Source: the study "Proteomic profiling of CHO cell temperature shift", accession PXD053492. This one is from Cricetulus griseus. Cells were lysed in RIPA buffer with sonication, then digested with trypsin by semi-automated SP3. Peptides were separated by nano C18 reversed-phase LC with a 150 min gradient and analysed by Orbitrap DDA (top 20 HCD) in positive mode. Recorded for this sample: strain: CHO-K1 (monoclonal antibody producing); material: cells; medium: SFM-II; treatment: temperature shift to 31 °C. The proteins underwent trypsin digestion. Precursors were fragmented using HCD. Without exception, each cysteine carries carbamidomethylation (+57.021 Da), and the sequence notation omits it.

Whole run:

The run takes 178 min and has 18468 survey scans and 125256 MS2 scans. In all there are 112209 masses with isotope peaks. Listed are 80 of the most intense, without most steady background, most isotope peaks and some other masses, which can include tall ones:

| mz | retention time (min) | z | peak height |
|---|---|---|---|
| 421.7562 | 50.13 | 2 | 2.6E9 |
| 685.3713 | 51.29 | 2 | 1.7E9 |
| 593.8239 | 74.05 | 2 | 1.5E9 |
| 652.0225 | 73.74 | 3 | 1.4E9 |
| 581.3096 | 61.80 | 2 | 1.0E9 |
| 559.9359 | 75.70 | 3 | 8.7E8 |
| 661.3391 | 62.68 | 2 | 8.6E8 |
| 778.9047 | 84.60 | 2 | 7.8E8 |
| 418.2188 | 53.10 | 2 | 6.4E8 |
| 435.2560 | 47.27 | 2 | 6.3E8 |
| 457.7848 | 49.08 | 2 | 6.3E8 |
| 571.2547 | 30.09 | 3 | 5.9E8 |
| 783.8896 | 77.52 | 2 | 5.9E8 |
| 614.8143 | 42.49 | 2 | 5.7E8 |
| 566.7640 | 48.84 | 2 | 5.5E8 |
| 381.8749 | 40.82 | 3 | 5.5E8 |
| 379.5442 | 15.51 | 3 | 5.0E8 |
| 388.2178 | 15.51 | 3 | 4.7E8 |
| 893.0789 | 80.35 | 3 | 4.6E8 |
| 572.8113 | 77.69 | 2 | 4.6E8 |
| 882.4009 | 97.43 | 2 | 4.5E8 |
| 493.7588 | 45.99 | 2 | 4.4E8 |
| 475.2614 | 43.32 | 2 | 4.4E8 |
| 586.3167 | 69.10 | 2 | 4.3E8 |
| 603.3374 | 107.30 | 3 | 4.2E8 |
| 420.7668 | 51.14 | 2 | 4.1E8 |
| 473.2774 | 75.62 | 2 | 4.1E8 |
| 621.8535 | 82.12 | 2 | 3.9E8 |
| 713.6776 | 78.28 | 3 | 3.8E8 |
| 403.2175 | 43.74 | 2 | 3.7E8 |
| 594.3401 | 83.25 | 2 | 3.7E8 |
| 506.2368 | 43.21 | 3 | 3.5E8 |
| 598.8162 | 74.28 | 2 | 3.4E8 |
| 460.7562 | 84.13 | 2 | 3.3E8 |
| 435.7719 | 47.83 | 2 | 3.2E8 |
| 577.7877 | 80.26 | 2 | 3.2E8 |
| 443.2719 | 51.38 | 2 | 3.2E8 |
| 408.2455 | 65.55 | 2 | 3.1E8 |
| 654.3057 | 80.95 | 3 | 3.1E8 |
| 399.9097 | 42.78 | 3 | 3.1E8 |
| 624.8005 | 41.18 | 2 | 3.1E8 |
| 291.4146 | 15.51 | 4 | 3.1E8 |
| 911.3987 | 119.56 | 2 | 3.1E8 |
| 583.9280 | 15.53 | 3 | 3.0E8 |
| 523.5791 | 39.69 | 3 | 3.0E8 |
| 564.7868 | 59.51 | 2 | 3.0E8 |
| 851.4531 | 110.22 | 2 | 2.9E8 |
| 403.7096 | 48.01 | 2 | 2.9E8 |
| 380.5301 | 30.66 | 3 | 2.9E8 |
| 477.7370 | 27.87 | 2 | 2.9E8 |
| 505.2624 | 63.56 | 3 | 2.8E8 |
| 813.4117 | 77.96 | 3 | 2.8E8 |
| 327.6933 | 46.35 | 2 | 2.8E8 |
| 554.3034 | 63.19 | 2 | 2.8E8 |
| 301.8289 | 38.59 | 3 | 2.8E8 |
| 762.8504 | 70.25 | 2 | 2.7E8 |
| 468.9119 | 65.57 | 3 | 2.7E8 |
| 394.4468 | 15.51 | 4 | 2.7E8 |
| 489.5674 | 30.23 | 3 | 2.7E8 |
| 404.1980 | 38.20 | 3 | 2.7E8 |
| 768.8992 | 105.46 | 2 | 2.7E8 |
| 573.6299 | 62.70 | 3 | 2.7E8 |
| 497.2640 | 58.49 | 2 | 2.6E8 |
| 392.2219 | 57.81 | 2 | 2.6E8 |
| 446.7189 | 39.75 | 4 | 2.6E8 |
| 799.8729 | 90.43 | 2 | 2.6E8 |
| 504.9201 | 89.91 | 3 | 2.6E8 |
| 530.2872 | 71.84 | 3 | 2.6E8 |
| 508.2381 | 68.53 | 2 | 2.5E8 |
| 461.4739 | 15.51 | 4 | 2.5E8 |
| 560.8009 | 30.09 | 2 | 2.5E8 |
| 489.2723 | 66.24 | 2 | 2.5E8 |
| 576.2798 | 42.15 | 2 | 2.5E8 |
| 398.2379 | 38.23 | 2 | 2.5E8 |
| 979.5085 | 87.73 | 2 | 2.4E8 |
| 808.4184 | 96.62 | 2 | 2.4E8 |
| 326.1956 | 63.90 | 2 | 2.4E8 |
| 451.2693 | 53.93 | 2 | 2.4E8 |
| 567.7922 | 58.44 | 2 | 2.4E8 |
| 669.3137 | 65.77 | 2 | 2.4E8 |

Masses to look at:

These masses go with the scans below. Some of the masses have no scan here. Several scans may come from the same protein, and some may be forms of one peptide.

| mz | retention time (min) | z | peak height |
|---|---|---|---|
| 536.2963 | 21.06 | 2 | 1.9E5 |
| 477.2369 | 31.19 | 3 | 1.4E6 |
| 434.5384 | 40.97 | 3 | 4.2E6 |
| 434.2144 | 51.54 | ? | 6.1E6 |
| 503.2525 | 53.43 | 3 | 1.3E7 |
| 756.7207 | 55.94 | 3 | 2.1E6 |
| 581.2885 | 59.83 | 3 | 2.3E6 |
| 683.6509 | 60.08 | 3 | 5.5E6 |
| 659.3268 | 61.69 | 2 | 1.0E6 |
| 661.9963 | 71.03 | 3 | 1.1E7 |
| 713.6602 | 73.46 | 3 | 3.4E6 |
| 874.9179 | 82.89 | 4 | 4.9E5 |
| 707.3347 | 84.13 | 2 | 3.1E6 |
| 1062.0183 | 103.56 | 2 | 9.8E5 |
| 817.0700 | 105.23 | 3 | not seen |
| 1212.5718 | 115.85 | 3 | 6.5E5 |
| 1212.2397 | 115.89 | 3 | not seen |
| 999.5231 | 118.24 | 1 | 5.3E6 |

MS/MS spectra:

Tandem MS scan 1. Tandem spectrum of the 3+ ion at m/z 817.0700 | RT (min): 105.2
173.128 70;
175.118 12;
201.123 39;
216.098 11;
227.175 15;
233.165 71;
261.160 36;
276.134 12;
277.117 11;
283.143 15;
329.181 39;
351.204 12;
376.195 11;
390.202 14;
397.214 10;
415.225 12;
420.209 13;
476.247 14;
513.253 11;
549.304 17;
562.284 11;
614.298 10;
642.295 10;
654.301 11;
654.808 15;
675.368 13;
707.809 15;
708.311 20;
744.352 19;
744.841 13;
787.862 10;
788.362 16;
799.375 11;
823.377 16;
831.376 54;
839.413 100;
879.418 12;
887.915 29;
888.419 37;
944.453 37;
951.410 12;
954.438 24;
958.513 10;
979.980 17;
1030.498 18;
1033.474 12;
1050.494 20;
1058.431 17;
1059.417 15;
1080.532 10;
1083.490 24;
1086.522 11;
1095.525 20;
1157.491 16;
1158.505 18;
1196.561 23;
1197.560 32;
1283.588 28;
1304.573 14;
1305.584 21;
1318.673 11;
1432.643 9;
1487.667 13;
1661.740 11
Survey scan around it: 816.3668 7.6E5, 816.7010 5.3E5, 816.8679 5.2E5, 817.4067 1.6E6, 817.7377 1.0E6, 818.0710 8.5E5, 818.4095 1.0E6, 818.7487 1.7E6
Likeliest peptide: none found

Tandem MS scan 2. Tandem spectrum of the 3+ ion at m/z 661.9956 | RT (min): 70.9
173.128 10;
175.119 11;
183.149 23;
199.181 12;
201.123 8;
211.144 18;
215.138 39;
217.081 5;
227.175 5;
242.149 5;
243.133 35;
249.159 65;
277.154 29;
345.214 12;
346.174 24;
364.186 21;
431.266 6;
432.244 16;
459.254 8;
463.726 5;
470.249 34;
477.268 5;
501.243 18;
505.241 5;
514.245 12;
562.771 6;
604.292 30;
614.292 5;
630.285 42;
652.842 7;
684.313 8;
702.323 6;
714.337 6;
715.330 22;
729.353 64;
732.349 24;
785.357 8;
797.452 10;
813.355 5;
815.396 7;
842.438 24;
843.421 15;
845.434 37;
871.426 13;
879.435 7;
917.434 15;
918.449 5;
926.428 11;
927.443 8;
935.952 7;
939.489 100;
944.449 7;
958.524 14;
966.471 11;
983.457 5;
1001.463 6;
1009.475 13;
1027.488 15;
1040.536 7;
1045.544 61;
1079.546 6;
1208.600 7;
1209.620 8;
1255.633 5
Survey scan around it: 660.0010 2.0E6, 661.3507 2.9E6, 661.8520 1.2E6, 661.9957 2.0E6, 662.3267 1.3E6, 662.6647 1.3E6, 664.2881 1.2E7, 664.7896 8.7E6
Likeliest peptide: LEAYHTQTTPLVEYYR
Est. probability: 99%
Alternative assignments: none found
Peaks accounted for:
173.128 10 (?);
175.119 11 (y1);
183.149 23 (PL-CO internal);
199.181 12 (?);
201.123 8 (?);
211.144 18 (PL internal);
215.138 39 (a2);
217.081 5 (?);
227.175 5 (?);
242.149 5 (?);
243.133 35 (b2);
249.159 65 (?);
277.154 29 (?);
345.214 12 (?);
346.174 24 (?);
364.186 21 (?);
431.266 6 (?);
432.244 16 (?);
459.254 8 (?);
463.726 5 (b8-H2O^2);
470.249 34 (y7^2);
477.268 5 (?);
501.243 18 (y3);
505.241 5 (?);
514.245 12 (b9-H2O^2);
562.771 6 (b10-H2O^2);
604.292 30 (?);
614.292 5 (b5);
630.285 42 (y4);
652.842 7 (?);
684.313 8 (?);
702.323 6 (?);
714.337 6 (?);
715.330 22 (b6);
729.353 64 (y5);
732.349 24 (?);
785.357 8 (?);
797.452 10 (?);
813.355 5 (?);
815.396 7 (b14-NH3^2);
842.438 24 (y6);
843.421 15 (?);
845.434 37 (?);
871.426 13 (y14^2);
879.435 7 (?);
917.434 15 (?);
918.449 5 (?);
926.428 11 (b8-H2O);
927.443 8 (y15-NH3^2);
935.952 7 (y15^2);
939.489 100 (y7);
944.449 7 (b8);
958.524 14 (?);
966.471 11 (?);
983.457 5 (?);
1001.463 6 (?);
1009.475 13 (?);
1027.488 15 (b9-H2O);
1040.536 7 (y8);
1045.544 61 (?);
1079.546 6 (?);
1208.600 7 (?);
1209.620 8 (?);
1255.633 5 (b11)

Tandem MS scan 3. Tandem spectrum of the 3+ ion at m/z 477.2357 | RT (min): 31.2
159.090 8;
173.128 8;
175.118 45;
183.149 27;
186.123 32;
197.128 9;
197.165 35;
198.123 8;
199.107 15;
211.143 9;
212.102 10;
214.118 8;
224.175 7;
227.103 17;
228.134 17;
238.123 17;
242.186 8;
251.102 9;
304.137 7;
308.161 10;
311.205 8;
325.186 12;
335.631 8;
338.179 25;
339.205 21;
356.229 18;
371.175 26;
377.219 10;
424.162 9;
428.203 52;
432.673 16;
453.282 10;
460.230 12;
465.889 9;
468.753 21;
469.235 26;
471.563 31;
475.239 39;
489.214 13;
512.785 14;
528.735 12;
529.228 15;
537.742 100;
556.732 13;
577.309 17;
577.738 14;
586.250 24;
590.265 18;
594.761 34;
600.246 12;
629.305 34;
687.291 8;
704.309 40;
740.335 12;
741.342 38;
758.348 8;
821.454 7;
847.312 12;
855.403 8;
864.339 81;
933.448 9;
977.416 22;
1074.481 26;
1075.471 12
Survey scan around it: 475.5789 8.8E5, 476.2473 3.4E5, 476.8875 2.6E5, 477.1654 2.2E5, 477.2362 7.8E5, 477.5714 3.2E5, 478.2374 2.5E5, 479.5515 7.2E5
Likeliest peptide: KINPLCNDHYR
Est. probability: 99%
Alternative assignments: none found
Peaks accounted for:
159.090 8 (?);
173.128 8 (?);
175.118 45 (y1);
183.149 27 (PL-CO internal);
186.123 32 (?);
197.128 9 (?);
197.165 35 (?);
198.123 8 (?);
199.107 15 (?);
211.143 9 (PL internal);
212.102 10 (NP internal);
214.118 8 (?);
224.175 7 (b2-H2O);
227.103 17 (?);
228.134 17 (IN internal);
238.123 17 (y3^2);
242.186 8 (b2);
251.102 9 (?);
304.137 7 (?);
308.161 10 (?);
311.205 8 (?);
325.186 12 (INP internal);
335.631 8 (?);
338.179 25 (y2);
339.205 21 (b3-NH3);
356.229 18 (b3);
371.175 26 (PLC internal);
377.219 10 (?);
424.162 9 (y6-NH3^2);
428.203 52 (?);
432.673 16 (y6^2);
453.282 10 (b4);
460.230 12 (?);
465.889 9 (?);
468.753 21 (?);
469.235 26 (b8-H2O^2);
471.563 31 (prec-NH3^3);
475.239 39 (y3);
489.214 13 (y7^2);
512.785 14 (?);
528.735 12 (y8-H2O^2);
529.228 15 (y8-NH3^2);
537.742 100 (y8^2);
556.732 13 (?);
577.309 17 (?);
577.738 14 (?);
586.250 24 (y9-NH3^2);
590.265 18 (y4);
594.761 34 (y9^2);
600.246 12 (PLCND internal);
629.305 34 (?);
687.291 8 (y5-NH3);
704.309 40 (y5);
740.335 12 (?);
741.342 38 (?);
758.348 8 (?);
821.454 7 (?);
847.312 12 (y6-NH3);
855.403 8 (?);
864.339 81 (y6);
933.448 9 (?);
977.416 22 (y7);
1074.481 26 (y8);
1075.471 12 (?)

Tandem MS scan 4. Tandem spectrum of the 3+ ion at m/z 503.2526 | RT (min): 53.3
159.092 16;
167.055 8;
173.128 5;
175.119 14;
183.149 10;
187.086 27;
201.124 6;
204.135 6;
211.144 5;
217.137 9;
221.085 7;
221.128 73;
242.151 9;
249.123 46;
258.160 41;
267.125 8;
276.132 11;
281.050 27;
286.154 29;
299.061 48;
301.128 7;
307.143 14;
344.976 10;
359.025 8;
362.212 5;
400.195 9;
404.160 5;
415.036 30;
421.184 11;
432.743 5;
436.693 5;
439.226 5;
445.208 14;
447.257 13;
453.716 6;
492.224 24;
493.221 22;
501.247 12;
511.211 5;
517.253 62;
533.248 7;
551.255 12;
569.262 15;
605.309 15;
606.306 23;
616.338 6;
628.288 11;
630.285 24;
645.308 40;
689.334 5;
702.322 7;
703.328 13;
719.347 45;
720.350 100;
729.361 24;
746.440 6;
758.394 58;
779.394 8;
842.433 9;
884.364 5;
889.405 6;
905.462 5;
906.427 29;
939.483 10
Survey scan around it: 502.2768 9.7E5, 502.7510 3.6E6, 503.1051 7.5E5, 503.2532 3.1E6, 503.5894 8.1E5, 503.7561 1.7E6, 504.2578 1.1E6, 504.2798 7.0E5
Compared with scan 2, this peptide measures about 476.23 Da lighter. Shared peaks include scan 2's y1, y3, y4, y5, y6 and y7. Shifted by that mass: scan 2's b11 to 779.394 (b7 here).
Likeliest peptide: HTQTTPLVEYYR
Est. probability: 85%
Alternative assignments: anything else, 15%
Peaks accounted for:
159.092 16 (?);
167.055 8 (?);
173.128 5 (?);
175.119 14 (y1);
183.149 10 (?);
187.086 27 (?);
201.124 6 (?);
204.135 6 (?);
211.144 5 (?);
217.137 9 (?);
221.085 7 (?);
221.128 73 (?);
242.151 9 (?);
249.123 46 (?);
258.160 41 (?);
267.125 8 (?);
276.132 11 (b5-H2O^2);
281.050 27 (?);
286.154 29 (?);
299.061 48 (?);
301.128 7 (?);
307.143 14 (?);
344.976 10 (?);
359.025 8 (?);
362.212 5 (?);
400.195 9 (?);
404.160 5 (?);
415.036 30 (?);
421.184 11 (?);
432.743 5 (?);
436.693 5 (?);
439.226 5 (?);
445.208 14 (?);
447.257 13 (?);
453.716 6 (?);
492.224 24 (?);
493.221 22 (?);
501.247 12 (y3);
511.211 5 (?);
517.253 62 (?);
533.248 7 (?);
551.255 12 (b5-H2O);
569.262 15 (b5);
605.309 15 (?);
606.306 23 (?);
616.338 6 (?);
628.288 11 (?);
630.285 24 (y4);
645.308 40 (?);
689.334 5 (?);
702.322 7 (?);
703.328 13 (?);
719.347 45 (?);
720.350 100 (?);
729.361 24 (y5);
746.440 6 (?);
758.394 58 (?);
779.394 8 (b7);
842.433 9 (y6);
884.364 5 (?);
889.405 6 (?);
905.462 5 (?);
906.427 29 (?);
939.483 10 (y7)

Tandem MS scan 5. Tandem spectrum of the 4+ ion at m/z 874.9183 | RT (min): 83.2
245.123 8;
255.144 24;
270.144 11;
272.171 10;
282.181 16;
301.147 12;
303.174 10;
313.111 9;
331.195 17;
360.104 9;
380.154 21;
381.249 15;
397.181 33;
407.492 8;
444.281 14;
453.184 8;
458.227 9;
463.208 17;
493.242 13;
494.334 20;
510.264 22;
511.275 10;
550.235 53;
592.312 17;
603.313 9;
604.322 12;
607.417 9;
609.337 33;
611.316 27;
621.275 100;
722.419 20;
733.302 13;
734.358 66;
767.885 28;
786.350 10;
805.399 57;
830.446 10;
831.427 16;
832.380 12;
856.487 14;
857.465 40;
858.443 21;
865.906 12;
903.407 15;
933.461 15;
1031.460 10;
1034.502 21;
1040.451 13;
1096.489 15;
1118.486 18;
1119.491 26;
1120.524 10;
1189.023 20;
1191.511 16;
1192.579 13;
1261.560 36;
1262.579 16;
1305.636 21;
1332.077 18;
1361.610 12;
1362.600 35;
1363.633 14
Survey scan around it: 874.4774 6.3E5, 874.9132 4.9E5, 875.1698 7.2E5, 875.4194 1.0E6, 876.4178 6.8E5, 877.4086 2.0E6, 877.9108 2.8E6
Likeliest peptide: NNPAIVIIGNNGQINYDHQNDGTTQALASCQR
Est. probability: 90%
Alternative assignments: none found
Peaks accounted for:
245.123 8 (?);
255.144 24 (?);
270.144 11 (?);
272.171 10 (?);
282.181 16 (PAI internal);
301.147 12 (?);
303.174 10 (y2);
313.111 9 (?);
331.195 17 (?);
360.104 9 (?);
380.154 21 (b4-NH3);
381.249 15 (PAIV internal);
397.181 33 (b4);
407.492 8 (?);
444.281 14 (?);
453.184 8 (?);
458.227 9 (y8-H2O^2);
463.208 17 (y3);
493.242 13 (b5-NH3);
494.334 20 (PAIVI internal);
510.264 22 (b5);
511.275 10 (?);
550.235 53 (y4);
592.312 17 (b6-NH3);
603.313 9 (?);
604.322 12 (?);
607.417 9 (PAIVII internal);
609.337 33 (b6);
611.316 27 (?);
621.275 100 (y5);
722.419 20 (b7);
733.302 13 (?);
734.358 66 (y6);
767.885 28 (?);
786.350 10 (?);
805.399 57 (y7);
830.446 10 (?);
831.427 16 (?);
832.380 12 (?);
856.487 14 (?);
857.465 40 (?);
858.443 21 (?);
865.906 12 (?);
903.407 15 (?);
933.461 15 (y8);
1031.460 10 (?);
1034.502 21 (y9);
1040.451 13 (?);
1096.489 15 (y19^2);
1118.486 18 (?);
1119.491 26 (?);
1120.524 10 (?);
1189.023 20 (y21^2);
1191.511 16 (?);
1192.579 13 (y11);
1261.560 36 (?);
1262.579 16 (?);
1305.636 21 (?);
1332.077 18 (?);
1361.610 12 (?);
1362.600 35 (?);
1363.633 14 (?)

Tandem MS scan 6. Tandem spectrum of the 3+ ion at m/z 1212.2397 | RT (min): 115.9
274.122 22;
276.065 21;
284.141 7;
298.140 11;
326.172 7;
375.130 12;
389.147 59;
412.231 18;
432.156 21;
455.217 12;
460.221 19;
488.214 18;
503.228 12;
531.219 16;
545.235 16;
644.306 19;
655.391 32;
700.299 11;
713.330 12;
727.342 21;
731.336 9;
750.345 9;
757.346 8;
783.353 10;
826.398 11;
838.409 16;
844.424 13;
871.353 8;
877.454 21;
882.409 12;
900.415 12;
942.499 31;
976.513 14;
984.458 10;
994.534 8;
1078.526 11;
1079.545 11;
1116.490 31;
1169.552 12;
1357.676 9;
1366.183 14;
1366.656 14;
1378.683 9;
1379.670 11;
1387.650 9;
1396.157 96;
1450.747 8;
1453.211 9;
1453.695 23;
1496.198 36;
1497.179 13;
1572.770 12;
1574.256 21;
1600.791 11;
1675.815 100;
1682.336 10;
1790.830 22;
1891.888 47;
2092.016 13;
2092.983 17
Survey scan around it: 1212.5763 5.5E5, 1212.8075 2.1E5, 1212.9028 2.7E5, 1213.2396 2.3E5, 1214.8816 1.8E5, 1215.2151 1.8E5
Likeliest peptide: ICDVGVSLPLDENMTVTDPEACYIGTEPWKPK
Est. probability: 90%
Alternative assignments: none found
Peaks accounted for:
274.122 22 (b2);
276.065 21 (CD internal);
284.141 7 (PW internal);
298.140 11 (PEA internal);
326.172 7 (PLD internal);
375.130 12 (CDV internal);
389.147 59 (b3);
412.231 18 (PWK internal);
432.156 21 (CDVG internal);
455.217 12 (?);
460.221 19 (a4);
488.214 18 (b4);
503.228 12 (?);
531.219 16 (?);
545.235 16 (b5);
644.306 19 (b6);
655.391 32 (y5);
700.299 11 (PLDENM internal);
713.330 12 (b7-H2O);
727.342 21 (?);
731.336 9 (b7);
750.345 9 (?);
757.346 8 (?);
783.353 10 (?);
826.398 11 (b8-H2O);
838.409 16 (y14^2);
844.424 13 (b8);
871.353 8 (?);
877.454 21 (?);
882.409 12 (?);
900.415 12 (?);
942.499 31 (y8);
976.513 14 (?);
984.458 10 (?);
994.534 8 (?);
1078.526 11 (?);
1079.545 11 (?);
1116.490 31 (?);
1169.552 12 (?);
1357.676 9 (?);
1366.183 14 (?);
1366.656 14 (?);
1378.683 9 (y11);
1379.670 11 (?);
1387.650 9 (y24-NH3^2);
1396.157 96 (y24^2);
1450.747 8 (?);
1453.211 9 (?);
1453.695 23 (?);
1496.198 36 (y26^2);
1497.179 13 (?);
1572.770 12 (?);
1574.256 21 (y28^2);
1600.791 11 (?);
1675.815 100 (y14);
1682.336 10 (?);
1790.830 22 (y15);
1891.888 47 (y16);
2092.016 13 (y18);
2092.983 17 (?)

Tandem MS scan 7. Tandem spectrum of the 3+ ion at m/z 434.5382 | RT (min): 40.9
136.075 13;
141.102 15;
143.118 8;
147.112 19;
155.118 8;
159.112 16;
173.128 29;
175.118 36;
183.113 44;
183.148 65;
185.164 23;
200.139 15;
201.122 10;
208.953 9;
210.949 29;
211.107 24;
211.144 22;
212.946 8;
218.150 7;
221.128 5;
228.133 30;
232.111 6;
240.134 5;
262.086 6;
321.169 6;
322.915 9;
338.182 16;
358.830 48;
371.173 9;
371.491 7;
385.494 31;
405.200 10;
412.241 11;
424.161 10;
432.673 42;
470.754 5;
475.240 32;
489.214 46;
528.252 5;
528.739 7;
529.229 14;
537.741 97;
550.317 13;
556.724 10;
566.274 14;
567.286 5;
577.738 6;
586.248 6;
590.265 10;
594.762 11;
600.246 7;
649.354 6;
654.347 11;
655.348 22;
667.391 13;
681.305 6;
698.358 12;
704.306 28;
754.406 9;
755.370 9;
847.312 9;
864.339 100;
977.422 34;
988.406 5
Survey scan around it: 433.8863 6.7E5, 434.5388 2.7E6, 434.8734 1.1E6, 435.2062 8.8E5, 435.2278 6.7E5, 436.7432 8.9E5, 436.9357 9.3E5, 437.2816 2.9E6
Relative to scan 3, this peptide measures about 128.09 Da lighter. Recurring here: scan 3's y4, y5, y6, y6^2, y7, y7^2, y8^2 and y9^2. Moved by the same mass: that scan's b3 to 228.133 (b2 here).
Likeliest peptide: INPLCNDHYR
Est. probability: 99%
Alternative assignments: none found
Peaks accounted for:
136.075 13 (immonium Y);
141.102 15 (?);
143.118 8 (?);
147.112 19 (?);
155.118 8 (?);
159.112 16 (?);
173.128 29 (?);
175.118 36 (y1);
183.113 44 (?);
183.148 65 (PL-CO internal);
185.164 23 (?);
200.139 15 (a2);
201.122 10 (?);
208.953 9 (?);
210.949 29 (?);
211.107 24 (b2-NH3);
211.144 22 (PL internal);
212.946 8 (?);
218.150 7 (?);
221.128 5 (?);
228.133 30 (b2);
232.111 6 (?);
240.134 5 (?);
262.086 6 (?);
321.169 6 (?);
322.915 9 (?);
338.182 16 (y2);
358.830 48 (y8^3);
371.173 9 (PLC internal);
371.491 7 (?);
385.494 31 (?);
405.200 10 (?);
412.241 11 (?);
424.161 10 (y6-NH3^2);
432.673 42 (y6^2);
470.754 5 (?);
475.240 32 (y3);
489.214 46 (y7^2);
528.252 5 (?);
528.739 7 (y8-H2O^2);
529.229 14 (y8-NH3^2);
537.741 97 (y8^2);
550.317 13 (?);
556.724 10 (?);
566.274 14 (?);
567.286 5 (?);
577.738 6 (?);
586.248 6 (y9-NH3^2);
590.265 10 (y4);
594.762 11 (y9^2);
600.246 7 (PLCND internal);
649.354 6 (?);
654.347 11 (?);
655.348 22 (?);
667.391 13 (?);
681.305 6 (?);
698.358 12 (?);
704.306 28 (y5);
754.406 9 (?);
755.370 9 (?);
847.312 9 (y6-NH3);
864.339 100 (y6);
977.422 34 (y7);
988.406 5 (?)

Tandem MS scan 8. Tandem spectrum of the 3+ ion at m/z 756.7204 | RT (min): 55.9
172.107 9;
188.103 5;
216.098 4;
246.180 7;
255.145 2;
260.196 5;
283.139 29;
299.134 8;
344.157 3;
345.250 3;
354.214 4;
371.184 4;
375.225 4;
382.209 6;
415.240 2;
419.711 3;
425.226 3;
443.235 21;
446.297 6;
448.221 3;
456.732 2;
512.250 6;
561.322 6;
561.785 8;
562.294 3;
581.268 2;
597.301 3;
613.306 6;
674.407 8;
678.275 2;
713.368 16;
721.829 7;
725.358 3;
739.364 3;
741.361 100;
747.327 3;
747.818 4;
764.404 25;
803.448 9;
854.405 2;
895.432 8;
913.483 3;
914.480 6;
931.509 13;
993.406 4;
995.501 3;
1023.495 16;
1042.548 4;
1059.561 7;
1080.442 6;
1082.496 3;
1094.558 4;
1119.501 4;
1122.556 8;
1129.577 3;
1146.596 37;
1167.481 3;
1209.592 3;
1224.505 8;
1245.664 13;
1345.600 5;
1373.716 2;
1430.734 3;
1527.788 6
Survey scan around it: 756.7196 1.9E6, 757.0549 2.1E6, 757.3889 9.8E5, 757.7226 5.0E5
Likeliest peptide: RGAGTP[Oxidation]GQPGQVSQQELDTVVK
Est. probability: 75%
Alternative assignments: anything else, 25%
Peaks accounted for:
172.107 9 (?);
188.103 5 (SQ-CO internal);
216.098 4 (SQ internal);
246.180 7 (y2);
255.145 2 (?);
260.196 5 (?);
283.139 29 (GQP internal);
299.134 8 (P[Oxidation]GQ internal);
344.157 3 (SQQ internal);
345.250 3 (y3);
354.214 4 (?);
371.184 4 (b8^2);
375.225 4 (?);
382.209 6 (PGQV internal);
415.240 2 (a5);
419.711 3 (b9^2);
425.226 3 (b5-H2O);
443.235 21 (b5);
446.297 6 (y4);
448.221 3 (b10^2);
456.732 2 (?);
512.250 6 (b11^2);
561.322 6 (y5);
561.785 8 (b12^2);
562.294 3 (?);
581.268 2 (P[Oxidation]GQPGQ internal);
597.301 3 (PGQVSQ internal);
613.306 6 (b7);
674.407 8 (y6);
678.275 2 (?);
713.368 16 (a8);
721.829 7 (?);
725.358 3 (?);
739.364 3 (?);
741.361 100 (b8);
747.327 3 (?);
747.818 4 (?);
764.404 25 (y14^2);
803.448 9 (y7);
854.405 2 (?);
895.432 8 (b10);
913.483 3 (?);
914.480 6 (y8-NH3);
931.509 13 (y8);
993.406 4 (?);
995.501 3 (a11);
1023.495 16 (b11);
1042.548 4 (y9-NH3);
1059.561 7 (y9);
1080.442 6 (?);
1082.496 3 (?);
1094.558 4 (?);
1119.501 4 (?);
1122.556 8 (b12);
1129.577 3 (y10-NH3);
1146.596 37 (y10);
1167.481 3 (?);
1209.592 3 (b13);
1224.505 8 (?);
1245.664 13 (y11);
1345.600 5 (?);
1373.716 2 (y12);
1430.734 3 (y13);
1527.788 6 (y14)

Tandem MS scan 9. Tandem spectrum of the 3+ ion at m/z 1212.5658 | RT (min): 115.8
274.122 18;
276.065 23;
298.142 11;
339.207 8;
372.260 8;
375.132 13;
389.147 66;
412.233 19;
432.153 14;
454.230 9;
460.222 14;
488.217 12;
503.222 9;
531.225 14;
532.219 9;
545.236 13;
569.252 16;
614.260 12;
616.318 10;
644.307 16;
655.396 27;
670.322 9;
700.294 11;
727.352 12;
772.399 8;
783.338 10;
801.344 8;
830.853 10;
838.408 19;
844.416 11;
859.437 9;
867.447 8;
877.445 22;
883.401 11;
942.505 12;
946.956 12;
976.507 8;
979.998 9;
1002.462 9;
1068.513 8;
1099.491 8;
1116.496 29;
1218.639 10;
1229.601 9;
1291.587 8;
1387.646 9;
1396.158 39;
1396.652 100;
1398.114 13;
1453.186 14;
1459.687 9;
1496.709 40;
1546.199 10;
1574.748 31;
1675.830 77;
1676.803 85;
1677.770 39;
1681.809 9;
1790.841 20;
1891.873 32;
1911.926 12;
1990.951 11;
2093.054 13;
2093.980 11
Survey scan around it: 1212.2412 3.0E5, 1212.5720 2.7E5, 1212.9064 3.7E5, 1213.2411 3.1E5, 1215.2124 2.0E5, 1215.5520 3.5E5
Compared with scan 6, the neutral mass is about 0.98 Da heavier. Recurring here: that scan's b6, b8, y5, y8, y14, y14^2, y15 and y16. Moved by the same mass, divided by the ion's charge: scan 6's y24^2 to 1396.652, y26^2 to 1496.709, y28^2 to 1574.748.
Likeliest peptide: ICDVGVSLPLDEN[Deamidated]MTVTDPEACYIGTEPWKPK
Est. probability: 90%
Alternative assignments: none found
Peaks accounted for:
274.122 18 (b2);
276.065 23 (CD internal);
298.142 11 (PEA internal);
339.207 8 (?);
372.260 8 (y3);
375.132 13 (CDV internal);
389.147 66 (b3);
412.233 19 (PWK internal);
432.153 14 (CDVG internal);
454.230 9 (?);
460.222 14 (a4);
488.217 12 (b4);
503.222 9 (?);
531.225 14 (?);
532.219 9 (?);
545.236 13 (b5);
569.252 16 (?);
614.260 12 (?);
616.318 10 (?);
644.307 16 (b6);
655.396 27 (y5);
670.322 9 (?);
700.294 11 (?);
727.352 12 (?);
772.399 8 (?);
783.338 10 (?);
801.344 8 (?);
830.853 10 (?);
838.408 19 (y14^2);
844.416 11 (b8);
859.437 9 (?);
867.447 8 (?);
877.445 22 (?);
883.401 11 (?);
942.505 12 (y8);
946.956 12 (?);
976.507 8 (?);
979.998 9 (?);
1002.462 9 (?);
1068.513 8 (?);
1099.491 8 (?);
1116.496 29 (?);
1218.639 10 (y10);
1229.601 9 (?);
1291.587 8 (y22^2);
1387.646 9 (y24-H2O^2);
1396.158 39 (?);
1396.652 100 (y24^2);
1398.114 13 (?);
1453.186 14 (y25^2);
1459.687 9 (?);
1496.709 40 (y26^2);
1546.199 10 (?);
1574.748 31 (y28^2);
1675.830 77 (y14);
1676.803 85 (?);
1677.770 39 (?);
1681.809 9 (y30^2);
1790.841 20 (y15);
1891.873 32 (y16);
1911.926 12 (?);
1990.951 11 (y17);
2093.054 13 (?);
2093.980 11 (?)

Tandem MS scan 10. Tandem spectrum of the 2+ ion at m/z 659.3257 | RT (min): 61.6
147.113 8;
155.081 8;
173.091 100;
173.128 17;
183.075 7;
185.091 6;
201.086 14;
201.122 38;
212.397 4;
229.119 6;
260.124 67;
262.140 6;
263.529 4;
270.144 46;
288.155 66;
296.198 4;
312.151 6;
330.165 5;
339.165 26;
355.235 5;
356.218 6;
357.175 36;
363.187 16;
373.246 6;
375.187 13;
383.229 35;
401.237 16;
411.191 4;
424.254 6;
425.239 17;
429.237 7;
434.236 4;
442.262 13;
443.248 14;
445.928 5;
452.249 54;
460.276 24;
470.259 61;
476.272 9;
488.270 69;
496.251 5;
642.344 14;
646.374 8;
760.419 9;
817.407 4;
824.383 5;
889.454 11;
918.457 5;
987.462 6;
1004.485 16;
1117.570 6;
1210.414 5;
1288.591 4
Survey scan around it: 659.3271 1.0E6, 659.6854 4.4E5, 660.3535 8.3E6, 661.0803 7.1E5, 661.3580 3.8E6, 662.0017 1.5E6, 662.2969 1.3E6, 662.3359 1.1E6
Likeliest peptide: EALDENGIITDK
Est. probability: 99%
Alternative assignments: none found
Peaks accounted for:
147.113 8 (y1);
155.081 8 (?);
173.091 100 (a2);
173.128 17 (?);
183.075 7 (b2-H2O);
185.091 6 (?);
201.086 14 (b2);
201.122 38 (?);
212.397 4 (?);
229.119 6 (?);
260.124 67 (?);
262.140 6 (y2);
263.529 4 (?);
270.144 46 (?);
288.155 66 (?);
296.198 4 (?);
312.151 6 (?);
330.165 5 (ITD internal);
339.165 26 (?);
355.235 5 (?);
356.218 6 (?);
357.175 36 (?);
363.187 16 (y3);
373.246 6 (?);
375.187 13 (?);
383.229 35 (?);
401.237 16 (?);
411.191 4 (b4-H2O);
424.254 6 (?);
425.239 17 (?);
429.237 7 (?);
434.236 4 (?);
442.262 13 (?);
443.248 14 (IITD internal);
445.928 5 (?);
452.249 54 (?);
460.276 24 (?);
470.259 61 (?);
476.272 9 (y4);
488.270 69 (?);
496.251 5 (?);
642.344 14 (?);
646.374 8 (y6);
760.419 9 (y7);
817.407 4 (?);
824.383 5 (b8-H2O);
889.454 11 (y8);
918.457 5 (?);
987.462 6 (y9-NH3);
1004.485 16 (y9);
1117.570 6 (y10);
1210.414 5 (?);
1288.591 4 (?)

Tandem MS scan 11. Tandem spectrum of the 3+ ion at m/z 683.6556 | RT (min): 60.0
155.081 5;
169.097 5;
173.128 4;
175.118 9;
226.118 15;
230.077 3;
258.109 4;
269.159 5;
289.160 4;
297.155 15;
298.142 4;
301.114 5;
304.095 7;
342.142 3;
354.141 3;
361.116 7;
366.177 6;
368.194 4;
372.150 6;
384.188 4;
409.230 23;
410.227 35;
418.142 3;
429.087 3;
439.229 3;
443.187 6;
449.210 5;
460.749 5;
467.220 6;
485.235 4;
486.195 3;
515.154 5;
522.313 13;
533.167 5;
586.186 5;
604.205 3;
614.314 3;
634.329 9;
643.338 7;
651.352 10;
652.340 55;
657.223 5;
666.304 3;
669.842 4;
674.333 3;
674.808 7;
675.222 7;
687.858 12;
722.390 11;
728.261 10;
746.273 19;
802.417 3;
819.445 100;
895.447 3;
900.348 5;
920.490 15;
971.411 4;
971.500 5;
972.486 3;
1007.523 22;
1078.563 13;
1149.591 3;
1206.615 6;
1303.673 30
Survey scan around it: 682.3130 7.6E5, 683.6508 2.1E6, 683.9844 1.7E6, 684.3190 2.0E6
Likeliest peptide: DGMGGDAAAPGAASTPAELPHR
Est. probability: 99%
Alternative assignments: none found
Peaks accounted for:
155.081 5 (PG internal);
169.097 5 (AP internal);
173.128 4 (?);
175.118 9 (y1);
226.118 15 (APG internal);
230.077 3 (GGD internal);
258.109 4 (DAA internal);
269.159 5 (?);
289.160 4 (?);
297.155 15 (AAPG internal);
298.142 4 (PAE internal);
301.114 5 (GGDA internal);
304.095 7 (b3);
342.142 3 (?);
354.141 3 (?);
361.116 7 (b4);
366.177 6 (?);
368.194 4 (?);
372.150 6 (?);
384.188 4 (PGAAS internal);
409.230 23 (y3);
410.227 35 (y7^2);
418.142 3 (b5);
429.087 3 (?);
439.229 3 (?);
443.187 6 (?);
449.210 5 (?);
460.749 5 (y8^2);
467.220 6 (?);
485.235 4 (PGAAST internal);
486.195 3 (?);
515.154 5 (b6-H2O);
522.313 13 (y4);
533.167 5 (b6);
586.186 5 (b7-H2O);
604.205 3 (b7);
614.314 3 (?);
634.329 9 (y5-NH3);
643.338 7 (y13-H2O^2);
651.352 10 (y5);
652.340 55 (y13^2);
657.223 5 (b8-H2O);
666.304 3 (?);
669.842 4 (?);
674.333 3 (?);
674.808 7 (?);
675.222 7 (?);
687.858 12 (y14^2);
722.390 11 (y6);
728.261 10 (b9-H2O);
746.273 19 (b9);
802.417 3 (y7-NH3);
819.445 100 (y7);
895.447 3 (?);
900.348 5 (b11);
920.490 15 (y8);
971.411 4 (?);
971.500 5 (?);
972.486 3 (?);
1007.523 22 (y9);
1078.563 13 (y10);
1149.591 3 (y11);
1206.615 6 (y12);
1303.673 30 (y13)

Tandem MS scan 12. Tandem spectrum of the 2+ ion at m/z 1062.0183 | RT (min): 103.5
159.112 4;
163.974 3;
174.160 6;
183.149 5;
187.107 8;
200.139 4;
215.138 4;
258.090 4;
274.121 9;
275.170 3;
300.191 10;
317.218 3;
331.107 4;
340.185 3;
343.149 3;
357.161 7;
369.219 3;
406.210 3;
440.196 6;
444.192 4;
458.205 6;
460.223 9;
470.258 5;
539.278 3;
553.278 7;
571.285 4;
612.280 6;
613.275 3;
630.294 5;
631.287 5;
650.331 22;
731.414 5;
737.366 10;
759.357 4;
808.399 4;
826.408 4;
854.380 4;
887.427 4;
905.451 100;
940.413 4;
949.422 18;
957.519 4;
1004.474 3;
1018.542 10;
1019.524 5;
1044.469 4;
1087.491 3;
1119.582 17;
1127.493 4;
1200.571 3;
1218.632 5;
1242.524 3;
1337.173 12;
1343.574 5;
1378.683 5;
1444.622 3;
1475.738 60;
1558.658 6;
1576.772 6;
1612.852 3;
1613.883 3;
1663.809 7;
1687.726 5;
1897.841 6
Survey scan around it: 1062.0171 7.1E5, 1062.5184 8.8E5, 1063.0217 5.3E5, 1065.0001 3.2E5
Likeliest peptide: SVLCSTPCVTIPASPFMQK
Est. probability: 99%
Alternative assignments: none found
Peaks accounted for:
159.112 4 (a2);
163.974 3 (?);
174.160 6 (?);
183.149 5 (?);
187.107 8 (b2);
200.139 4 (?);
215.138 4 (TI internal);
258.090 4 (PC internal);
274.121 9 (LC internal);
275.170 3 (y2);
300.191 10 (b3);
317.218 3 (?);
331.107 4 (?);
340.185 3 (?);
343.149 3 (?);
357.161 7 (PCV internal);
369.219 3 (?);
406.210 3 (y3);
440.196 6 (?);
444.192 4 (?);
458.205 6 (TPCV internal);
460.223 9 (b4);
470.258 5 (?);
539.278 3 (?);
553.278 7 (y4);
571.285 4 (PCVTI internal);
612.280 6 (?);
613.275 3 (?);
630.294 5 (b6-H2O);
631.287 5 (PASPFM internal);
650.331 22 (y5);
731.414 5 (?);
737.366 10 (y6);
759.357 4 (?);
808.399 4 (y7);
826.408 4 (?);
854.380 4 (?);
887.427 4 (?);
905.451 100 (y8);
940.413 4 (?);
949.422 18 (?);
957.519 4 (?);
1004.474 3 (?);
1018.542 10 (y9);
1019.524 5 (?);
1044.469 4 (?);
1087.491 3 (b10-H2O);
1119.582 17 (y10);
1127.493 4 (?);
1200.571 3 (b11-H2O);
1218.632 5 (?);
1242.524 3 (?);
1337.173 12 (?);
1343.574 5 (?);
1378.683 5 (y12);
1444.622 3 (?);
1475.738 60 (y13);
1558.658 6 (?);
1576.772 6 (y14);
1612.852 3 (?);
1613.883 3 (?);
1663.809 7 (y15);
1687.726 5 (?);
1897.841 6 (?)

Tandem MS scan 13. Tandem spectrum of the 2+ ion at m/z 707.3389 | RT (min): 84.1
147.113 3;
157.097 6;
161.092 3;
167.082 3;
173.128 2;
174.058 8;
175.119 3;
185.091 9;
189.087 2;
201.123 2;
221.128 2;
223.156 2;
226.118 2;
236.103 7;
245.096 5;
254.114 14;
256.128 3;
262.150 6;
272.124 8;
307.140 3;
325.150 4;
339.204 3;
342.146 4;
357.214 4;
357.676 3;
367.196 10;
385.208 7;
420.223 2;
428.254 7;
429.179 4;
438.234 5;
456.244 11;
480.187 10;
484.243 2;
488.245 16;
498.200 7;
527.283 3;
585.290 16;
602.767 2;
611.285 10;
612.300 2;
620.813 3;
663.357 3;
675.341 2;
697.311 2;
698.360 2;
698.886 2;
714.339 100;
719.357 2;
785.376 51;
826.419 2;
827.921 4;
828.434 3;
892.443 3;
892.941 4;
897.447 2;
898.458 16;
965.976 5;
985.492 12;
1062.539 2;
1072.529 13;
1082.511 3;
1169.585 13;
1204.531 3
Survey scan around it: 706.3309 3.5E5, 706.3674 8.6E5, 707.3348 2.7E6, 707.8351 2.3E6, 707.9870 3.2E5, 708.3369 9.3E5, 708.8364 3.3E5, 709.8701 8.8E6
Likeliest peptide: [Acetyl]-MAPSSLAPEPESR
Est. probability: 99%
Alternative assignments: none found
Peaks accounted for:
147.113 3 (?);
157.097 6 (PS-CO internal);
161.092 3 (?);
167.082 3 (PS-H2O internal);
173.128 2 (SL-CO internal);
174.058 8 (b1);
175.119 3 (y1);
185.091 9 (PS internal);
189.087 2 (?);
201.123 2 (SL internal);
221.128 2 (?);
223.156 2 (?);
226.118 2 (?);
236.103 7 (?);
245.096 5 (b2);
254.114 14 (PSS-H2O internal);
256.128 3 (APS internal);
262.150 6 (y2);
272.124 8 (PSS internal);
307.140 3 (?);
325.150 4 (?);
339.204 3 (?);
342.146 4 (b3);
357.214 4 (?);
357.676 3 (y6^2);
367.196 10 (?);
385.208 7 (PSSL internal);
420.223 2 (?);
428.254 7 (?);
429.179 4 (b4);
438.234 5 (?);
456.244 11 (PSSLA internal);
480.187 10 (?);
484.243 2 (y9-H2O^2);
488.245 16 (y4);
498.200 7 (b5-H2O);
527.283 3 (?);
585.290 16 (y11^2);
602.767 2 (?);
611.285 10 (b6-H2O);
612.300 2 (y12-NH3^2);
620.813 3 (y12^2);
663.357 3 (?);
675.341 2 (?);
697.311 2 (y6-NH3);
698.360 2 (?);
698.886 2 (?);
714.339 100 (y6);
719.357 2 (?);
785.376 51 (y7);
826.419 2 (?);
827.921 4 (?);
828.434 3 (?);
892.443 3 (?);
892.941 4 (?);
897.447 2 (?);
898.458 16 (y8);
965.976 5 (?);
985.492 12 (y9);
1062.539 2 (?);
1072.529 13 (y10);
1082.511 3 (?);
1169.585 13 (y11);
1204.531 3 (?)

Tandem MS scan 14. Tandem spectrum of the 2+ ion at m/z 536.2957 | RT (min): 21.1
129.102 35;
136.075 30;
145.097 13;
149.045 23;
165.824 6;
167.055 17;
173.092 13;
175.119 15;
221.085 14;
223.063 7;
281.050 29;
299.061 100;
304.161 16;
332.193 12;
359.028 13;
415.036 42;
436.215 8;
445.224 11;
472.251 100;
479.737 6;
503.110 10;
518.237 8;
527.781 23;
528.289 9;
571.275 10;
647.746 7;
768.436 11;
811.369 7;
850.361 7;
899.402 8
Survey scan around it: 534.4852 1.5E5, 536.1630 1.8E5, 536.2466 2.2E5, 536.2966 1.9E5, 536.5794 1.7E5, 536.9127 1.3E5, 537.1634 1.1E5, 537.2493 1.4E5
Likeliest peptide: unidentified

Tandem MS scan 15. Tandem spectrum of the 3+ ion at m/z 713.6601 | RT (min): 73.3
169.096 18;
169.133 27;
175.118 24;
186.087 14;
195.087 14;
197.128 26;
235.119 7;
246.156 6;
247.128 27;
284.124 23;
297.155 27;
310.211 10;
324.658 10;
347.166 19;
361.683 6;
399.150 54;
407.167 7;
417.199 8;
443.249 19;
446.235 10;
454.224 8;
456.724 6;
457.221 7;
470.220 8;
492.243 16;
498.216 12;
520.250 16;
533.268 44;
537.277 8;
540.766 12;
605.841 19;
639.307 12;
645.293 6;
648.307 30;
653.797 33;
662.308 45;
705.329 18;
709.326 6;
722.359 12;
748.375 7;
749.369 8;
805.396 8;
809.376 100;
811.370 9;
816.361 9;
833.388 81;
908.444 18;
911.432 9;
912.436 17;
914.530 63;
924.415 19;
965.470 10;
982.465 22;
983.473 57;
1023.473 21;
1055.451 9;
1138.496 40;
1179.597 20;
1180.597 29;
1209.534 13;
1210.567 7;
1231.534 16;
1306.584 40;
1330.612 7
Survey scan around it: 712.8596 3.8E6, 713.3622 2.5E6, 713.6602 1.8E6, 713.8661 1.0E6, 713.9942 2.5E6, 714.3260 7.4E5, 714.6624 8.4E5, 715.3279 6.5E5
Likeliest peptide: GHPDLQGQPADDVFESVGDR
Est. probability: 99%
Alternative assignments: none found
Peaks accounted for:
169.096 18 (PA internal);
169.133 27 (?);
175.118 24 (y1);
186.087 14 (QG internal);
195.087 14 (b2);
197.128 26 (?);
235.119 7 (HP internal);
246.156 6 (?);
247.128 27 (?);
284.124 23 (PAD internal);
297.155 27 (QPA internal);
310.211 10 (?);
324.658 10 (b6^2);
347.166 19 (y3);
361.683 6 (?);
399.150 54 (PADD internal);
407.167 7 (b4);
417.199 8 (b8^2);
443.249 19 (?);
446.235 10 (y4);
454.224 8 (PDLQ internal);
456.724 6 (?);
457.221 7 (?);
470.220 8 (?);
492.243 16 (?);
498.216 12 (PADDV internal);
520.250 16 (b5);
533.268 44 (y5);
537.277 8 (?);
540.766 12 (?);
605.841 19 (?);
639.307 12 (PDLQGQ internal);
645.293 6 (?);
648.307 30 (b6);
653.797 33 (y12^2);
662.308 45 (y6);
705.329 18 (b7);
709.326 6 (?);
722.359 12 (?);
748.375 7 (?);
749.369 8 (?);
805.396 8 (a8);
809.376 100 (y7);
811.370 9 (?);
816.361 9 (b8-NH3);
833.388 81 (b8);
908.444 18 (y8);
911.432 9 (?);
912.436 17 (b9-H2O);
914.530 63 (?);
924.415 19 (y17^2);
965.470 10 (?);
982.465 22 (?);
983.473 57 (b10-H2O);
1023.473 21 (y9);
1055.451 9 (?);
1138.496 40 (y10);
1179.597 20 (?);
1180.597 29 (?);
1209.534 13 (y11);
1210.567 7 (?);
1231.534 16 (b12);
1306.584 40 (y12);
1330.612 7 (?)

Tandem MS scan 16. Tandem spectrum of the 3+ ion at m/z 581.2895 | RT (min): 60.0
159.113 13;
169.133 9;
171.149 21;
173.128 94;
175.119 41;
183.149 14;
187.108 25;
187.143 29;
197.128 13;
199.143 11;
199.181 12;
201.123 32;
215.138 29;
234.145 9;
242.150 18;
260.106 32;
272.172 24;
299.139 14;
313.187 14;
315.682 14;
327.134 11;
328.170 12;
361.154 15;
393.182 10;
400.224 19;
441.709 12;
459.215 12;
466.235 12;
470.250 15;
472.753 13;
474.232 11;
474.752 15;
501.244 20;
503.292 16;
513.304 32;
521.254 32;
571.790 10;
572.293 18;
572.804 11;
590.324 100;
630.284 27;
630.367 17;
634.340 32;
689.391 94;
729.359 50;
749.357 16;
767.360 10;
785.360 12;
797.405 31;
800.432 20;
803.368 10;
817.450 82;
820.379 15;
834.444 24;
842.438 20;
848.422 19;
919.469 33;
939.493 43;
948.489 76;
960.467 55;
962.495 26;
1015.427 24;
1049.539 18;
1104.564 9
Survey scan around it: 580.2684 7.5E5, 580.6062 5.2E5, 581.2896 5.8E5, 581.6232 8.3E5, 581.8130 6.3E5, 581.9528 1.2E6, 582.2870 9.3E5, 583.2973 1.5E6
Relative to scan 4, this peptide measures about 234.11 Da heavier. The peaks in common include scan 4's y1, y3, y4, y5, y6 and y7. Shifted by that mass: that scan's b5 to 803.368 (b7 here).
Likeliest peptide: AYHTQTTPLVEYYR
Est. probability: 90%
Alternative assignments: none found
Peaks accounted for:
159.113 13 (?);
169.133 9 (?);
171.149 21 (?);
173.128 94 (?);
175.119 41 (y1);
183.149 14 (?);
187.108 25 (?);
187.143 29 (?);
197.128 13 (?);
199.143 11 (?);
199.181 12 (?);
201.123 32 (?);
215.138 29 (?);
234.145 9 (?);
242.150 18 (?);
260.106 32 (?);
272.172 24 (?);
299.139 14 (?);
313.187 14 (?);
315.682 14 (?);
327.134 11 (?);
328.170 12 (?);
361.154 15 (?);
393.182 10 (b7-H2O^2);
400.224 19 (?);
441.709 12 (b8-H2O^2);
459.215 12 (?);
466.235 12 (?);
470.250 15 (y7^2);
472.753 13 (?);
474.232 11 (?);
474.752 15 (?);
501.244 20 (y3);
503.292 16 (?);
513.304 32 (?);
521.254 32 (?);
571.790 10 (?);
572.293 18 (?);
572.804 11 (?);
590.324 100 (?);
630.284 27 (y4);
630.367 17 (?);
634.340 32 (?);
689.391 94 (?);
729.359 50 (y5);
749.357 16 (?);
767.360 10 (?);
785.360 12 (b7-H2O);
797.405 31 (?);
800.432 20 (?);
803.368 10 (b7);
817.450 82 (?);
820.379 15 (?);
834.444 24 (?);
842.438 20 (y6);
848.422 19 (?);
919.469 33 (?);
939.493 43 (y7);
948.489 76 (?);
960.467 55 (?);
962.495 26 (?);
1015.427 24 (?);
1049.539 18 (?);
1104.564 9 (?)

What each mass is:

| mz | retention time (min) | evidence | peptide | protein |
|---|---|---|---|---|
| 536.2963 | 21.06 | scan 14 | unassigned | - |
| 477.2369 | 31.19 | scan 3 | KINPLCNDHYR | Pbk |
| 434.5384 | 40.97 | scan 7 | INPLCNDHYR | Pbk |
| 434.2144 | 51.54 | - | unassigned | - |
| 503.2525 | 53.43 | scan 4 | HTQTTPLVEYYR | Ak2 |
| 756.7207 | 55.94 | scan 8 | RGAGTP[Oxidation]GQPGQVSQQELDTVVK (uncertain) | Lman1, if the peptide is right |
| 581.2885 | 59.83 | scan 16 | AYHTQTTPLVEYYR | Ak2 |
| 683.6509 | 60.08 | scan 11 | DGMGGDAAAPGAASTPAELPHR | Lman1 |
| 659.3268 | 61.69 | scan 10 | EALDENGIITDK | Pbk |
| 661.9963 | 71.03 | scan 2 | LEAYHTQTTPLVEYYR | Ak2 |
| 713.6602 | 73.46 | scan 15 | GHPDLQGQPADDVFESVGDR | Lman1 |
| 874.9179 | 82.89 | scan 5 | NNPAIVIIGNNGQINYDHQNDGTTQALASCQR | Lman1 |
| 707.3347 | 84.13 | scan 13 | [Acetyl]-MAPSSLAPEPESR | Ak2 |
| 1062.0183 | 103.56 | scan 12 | SVLCSTPCVTIPASPFMQK | Pbk |
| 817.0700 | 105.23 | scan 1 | unassigned | - |
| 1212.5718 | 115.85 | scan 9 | ICDVGVSLPLDEN[Deamidated]MTVTDPEACYIGTEPWKPK | Pbk |
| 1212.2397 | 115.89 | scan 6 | ICDVGVSLPLDENMTVTDPEACYIGTEPWKPK | Pbk |
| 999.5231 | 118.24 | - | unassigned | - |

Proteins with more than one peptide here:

- Scans 2, 4, 13 and 16: 4 peptides of Adenylate kinase 2, mitochondrial (Ak2, A0A9J7FF76). These scans cover residues 1-13 and 187-202 of its 239 residues.
- Scans 3, 6, 7, 9, 10 and 12: 5 peptides of Lymphokine-activated killer T-cell-originated protein kinase (Pbk, G3HNI7). These scans cover residues 19-37, 65-75 and 184-227 of its 323 residues.
- Scans 5, 11 and 15: 3 peptides of Lectin, mannose-binding, 1 (Lman1, A0A8C2LZ98). These scans cover residues 31-52, 169-200 and 318-337 of its 517 residues. Scan 8 may belong here too.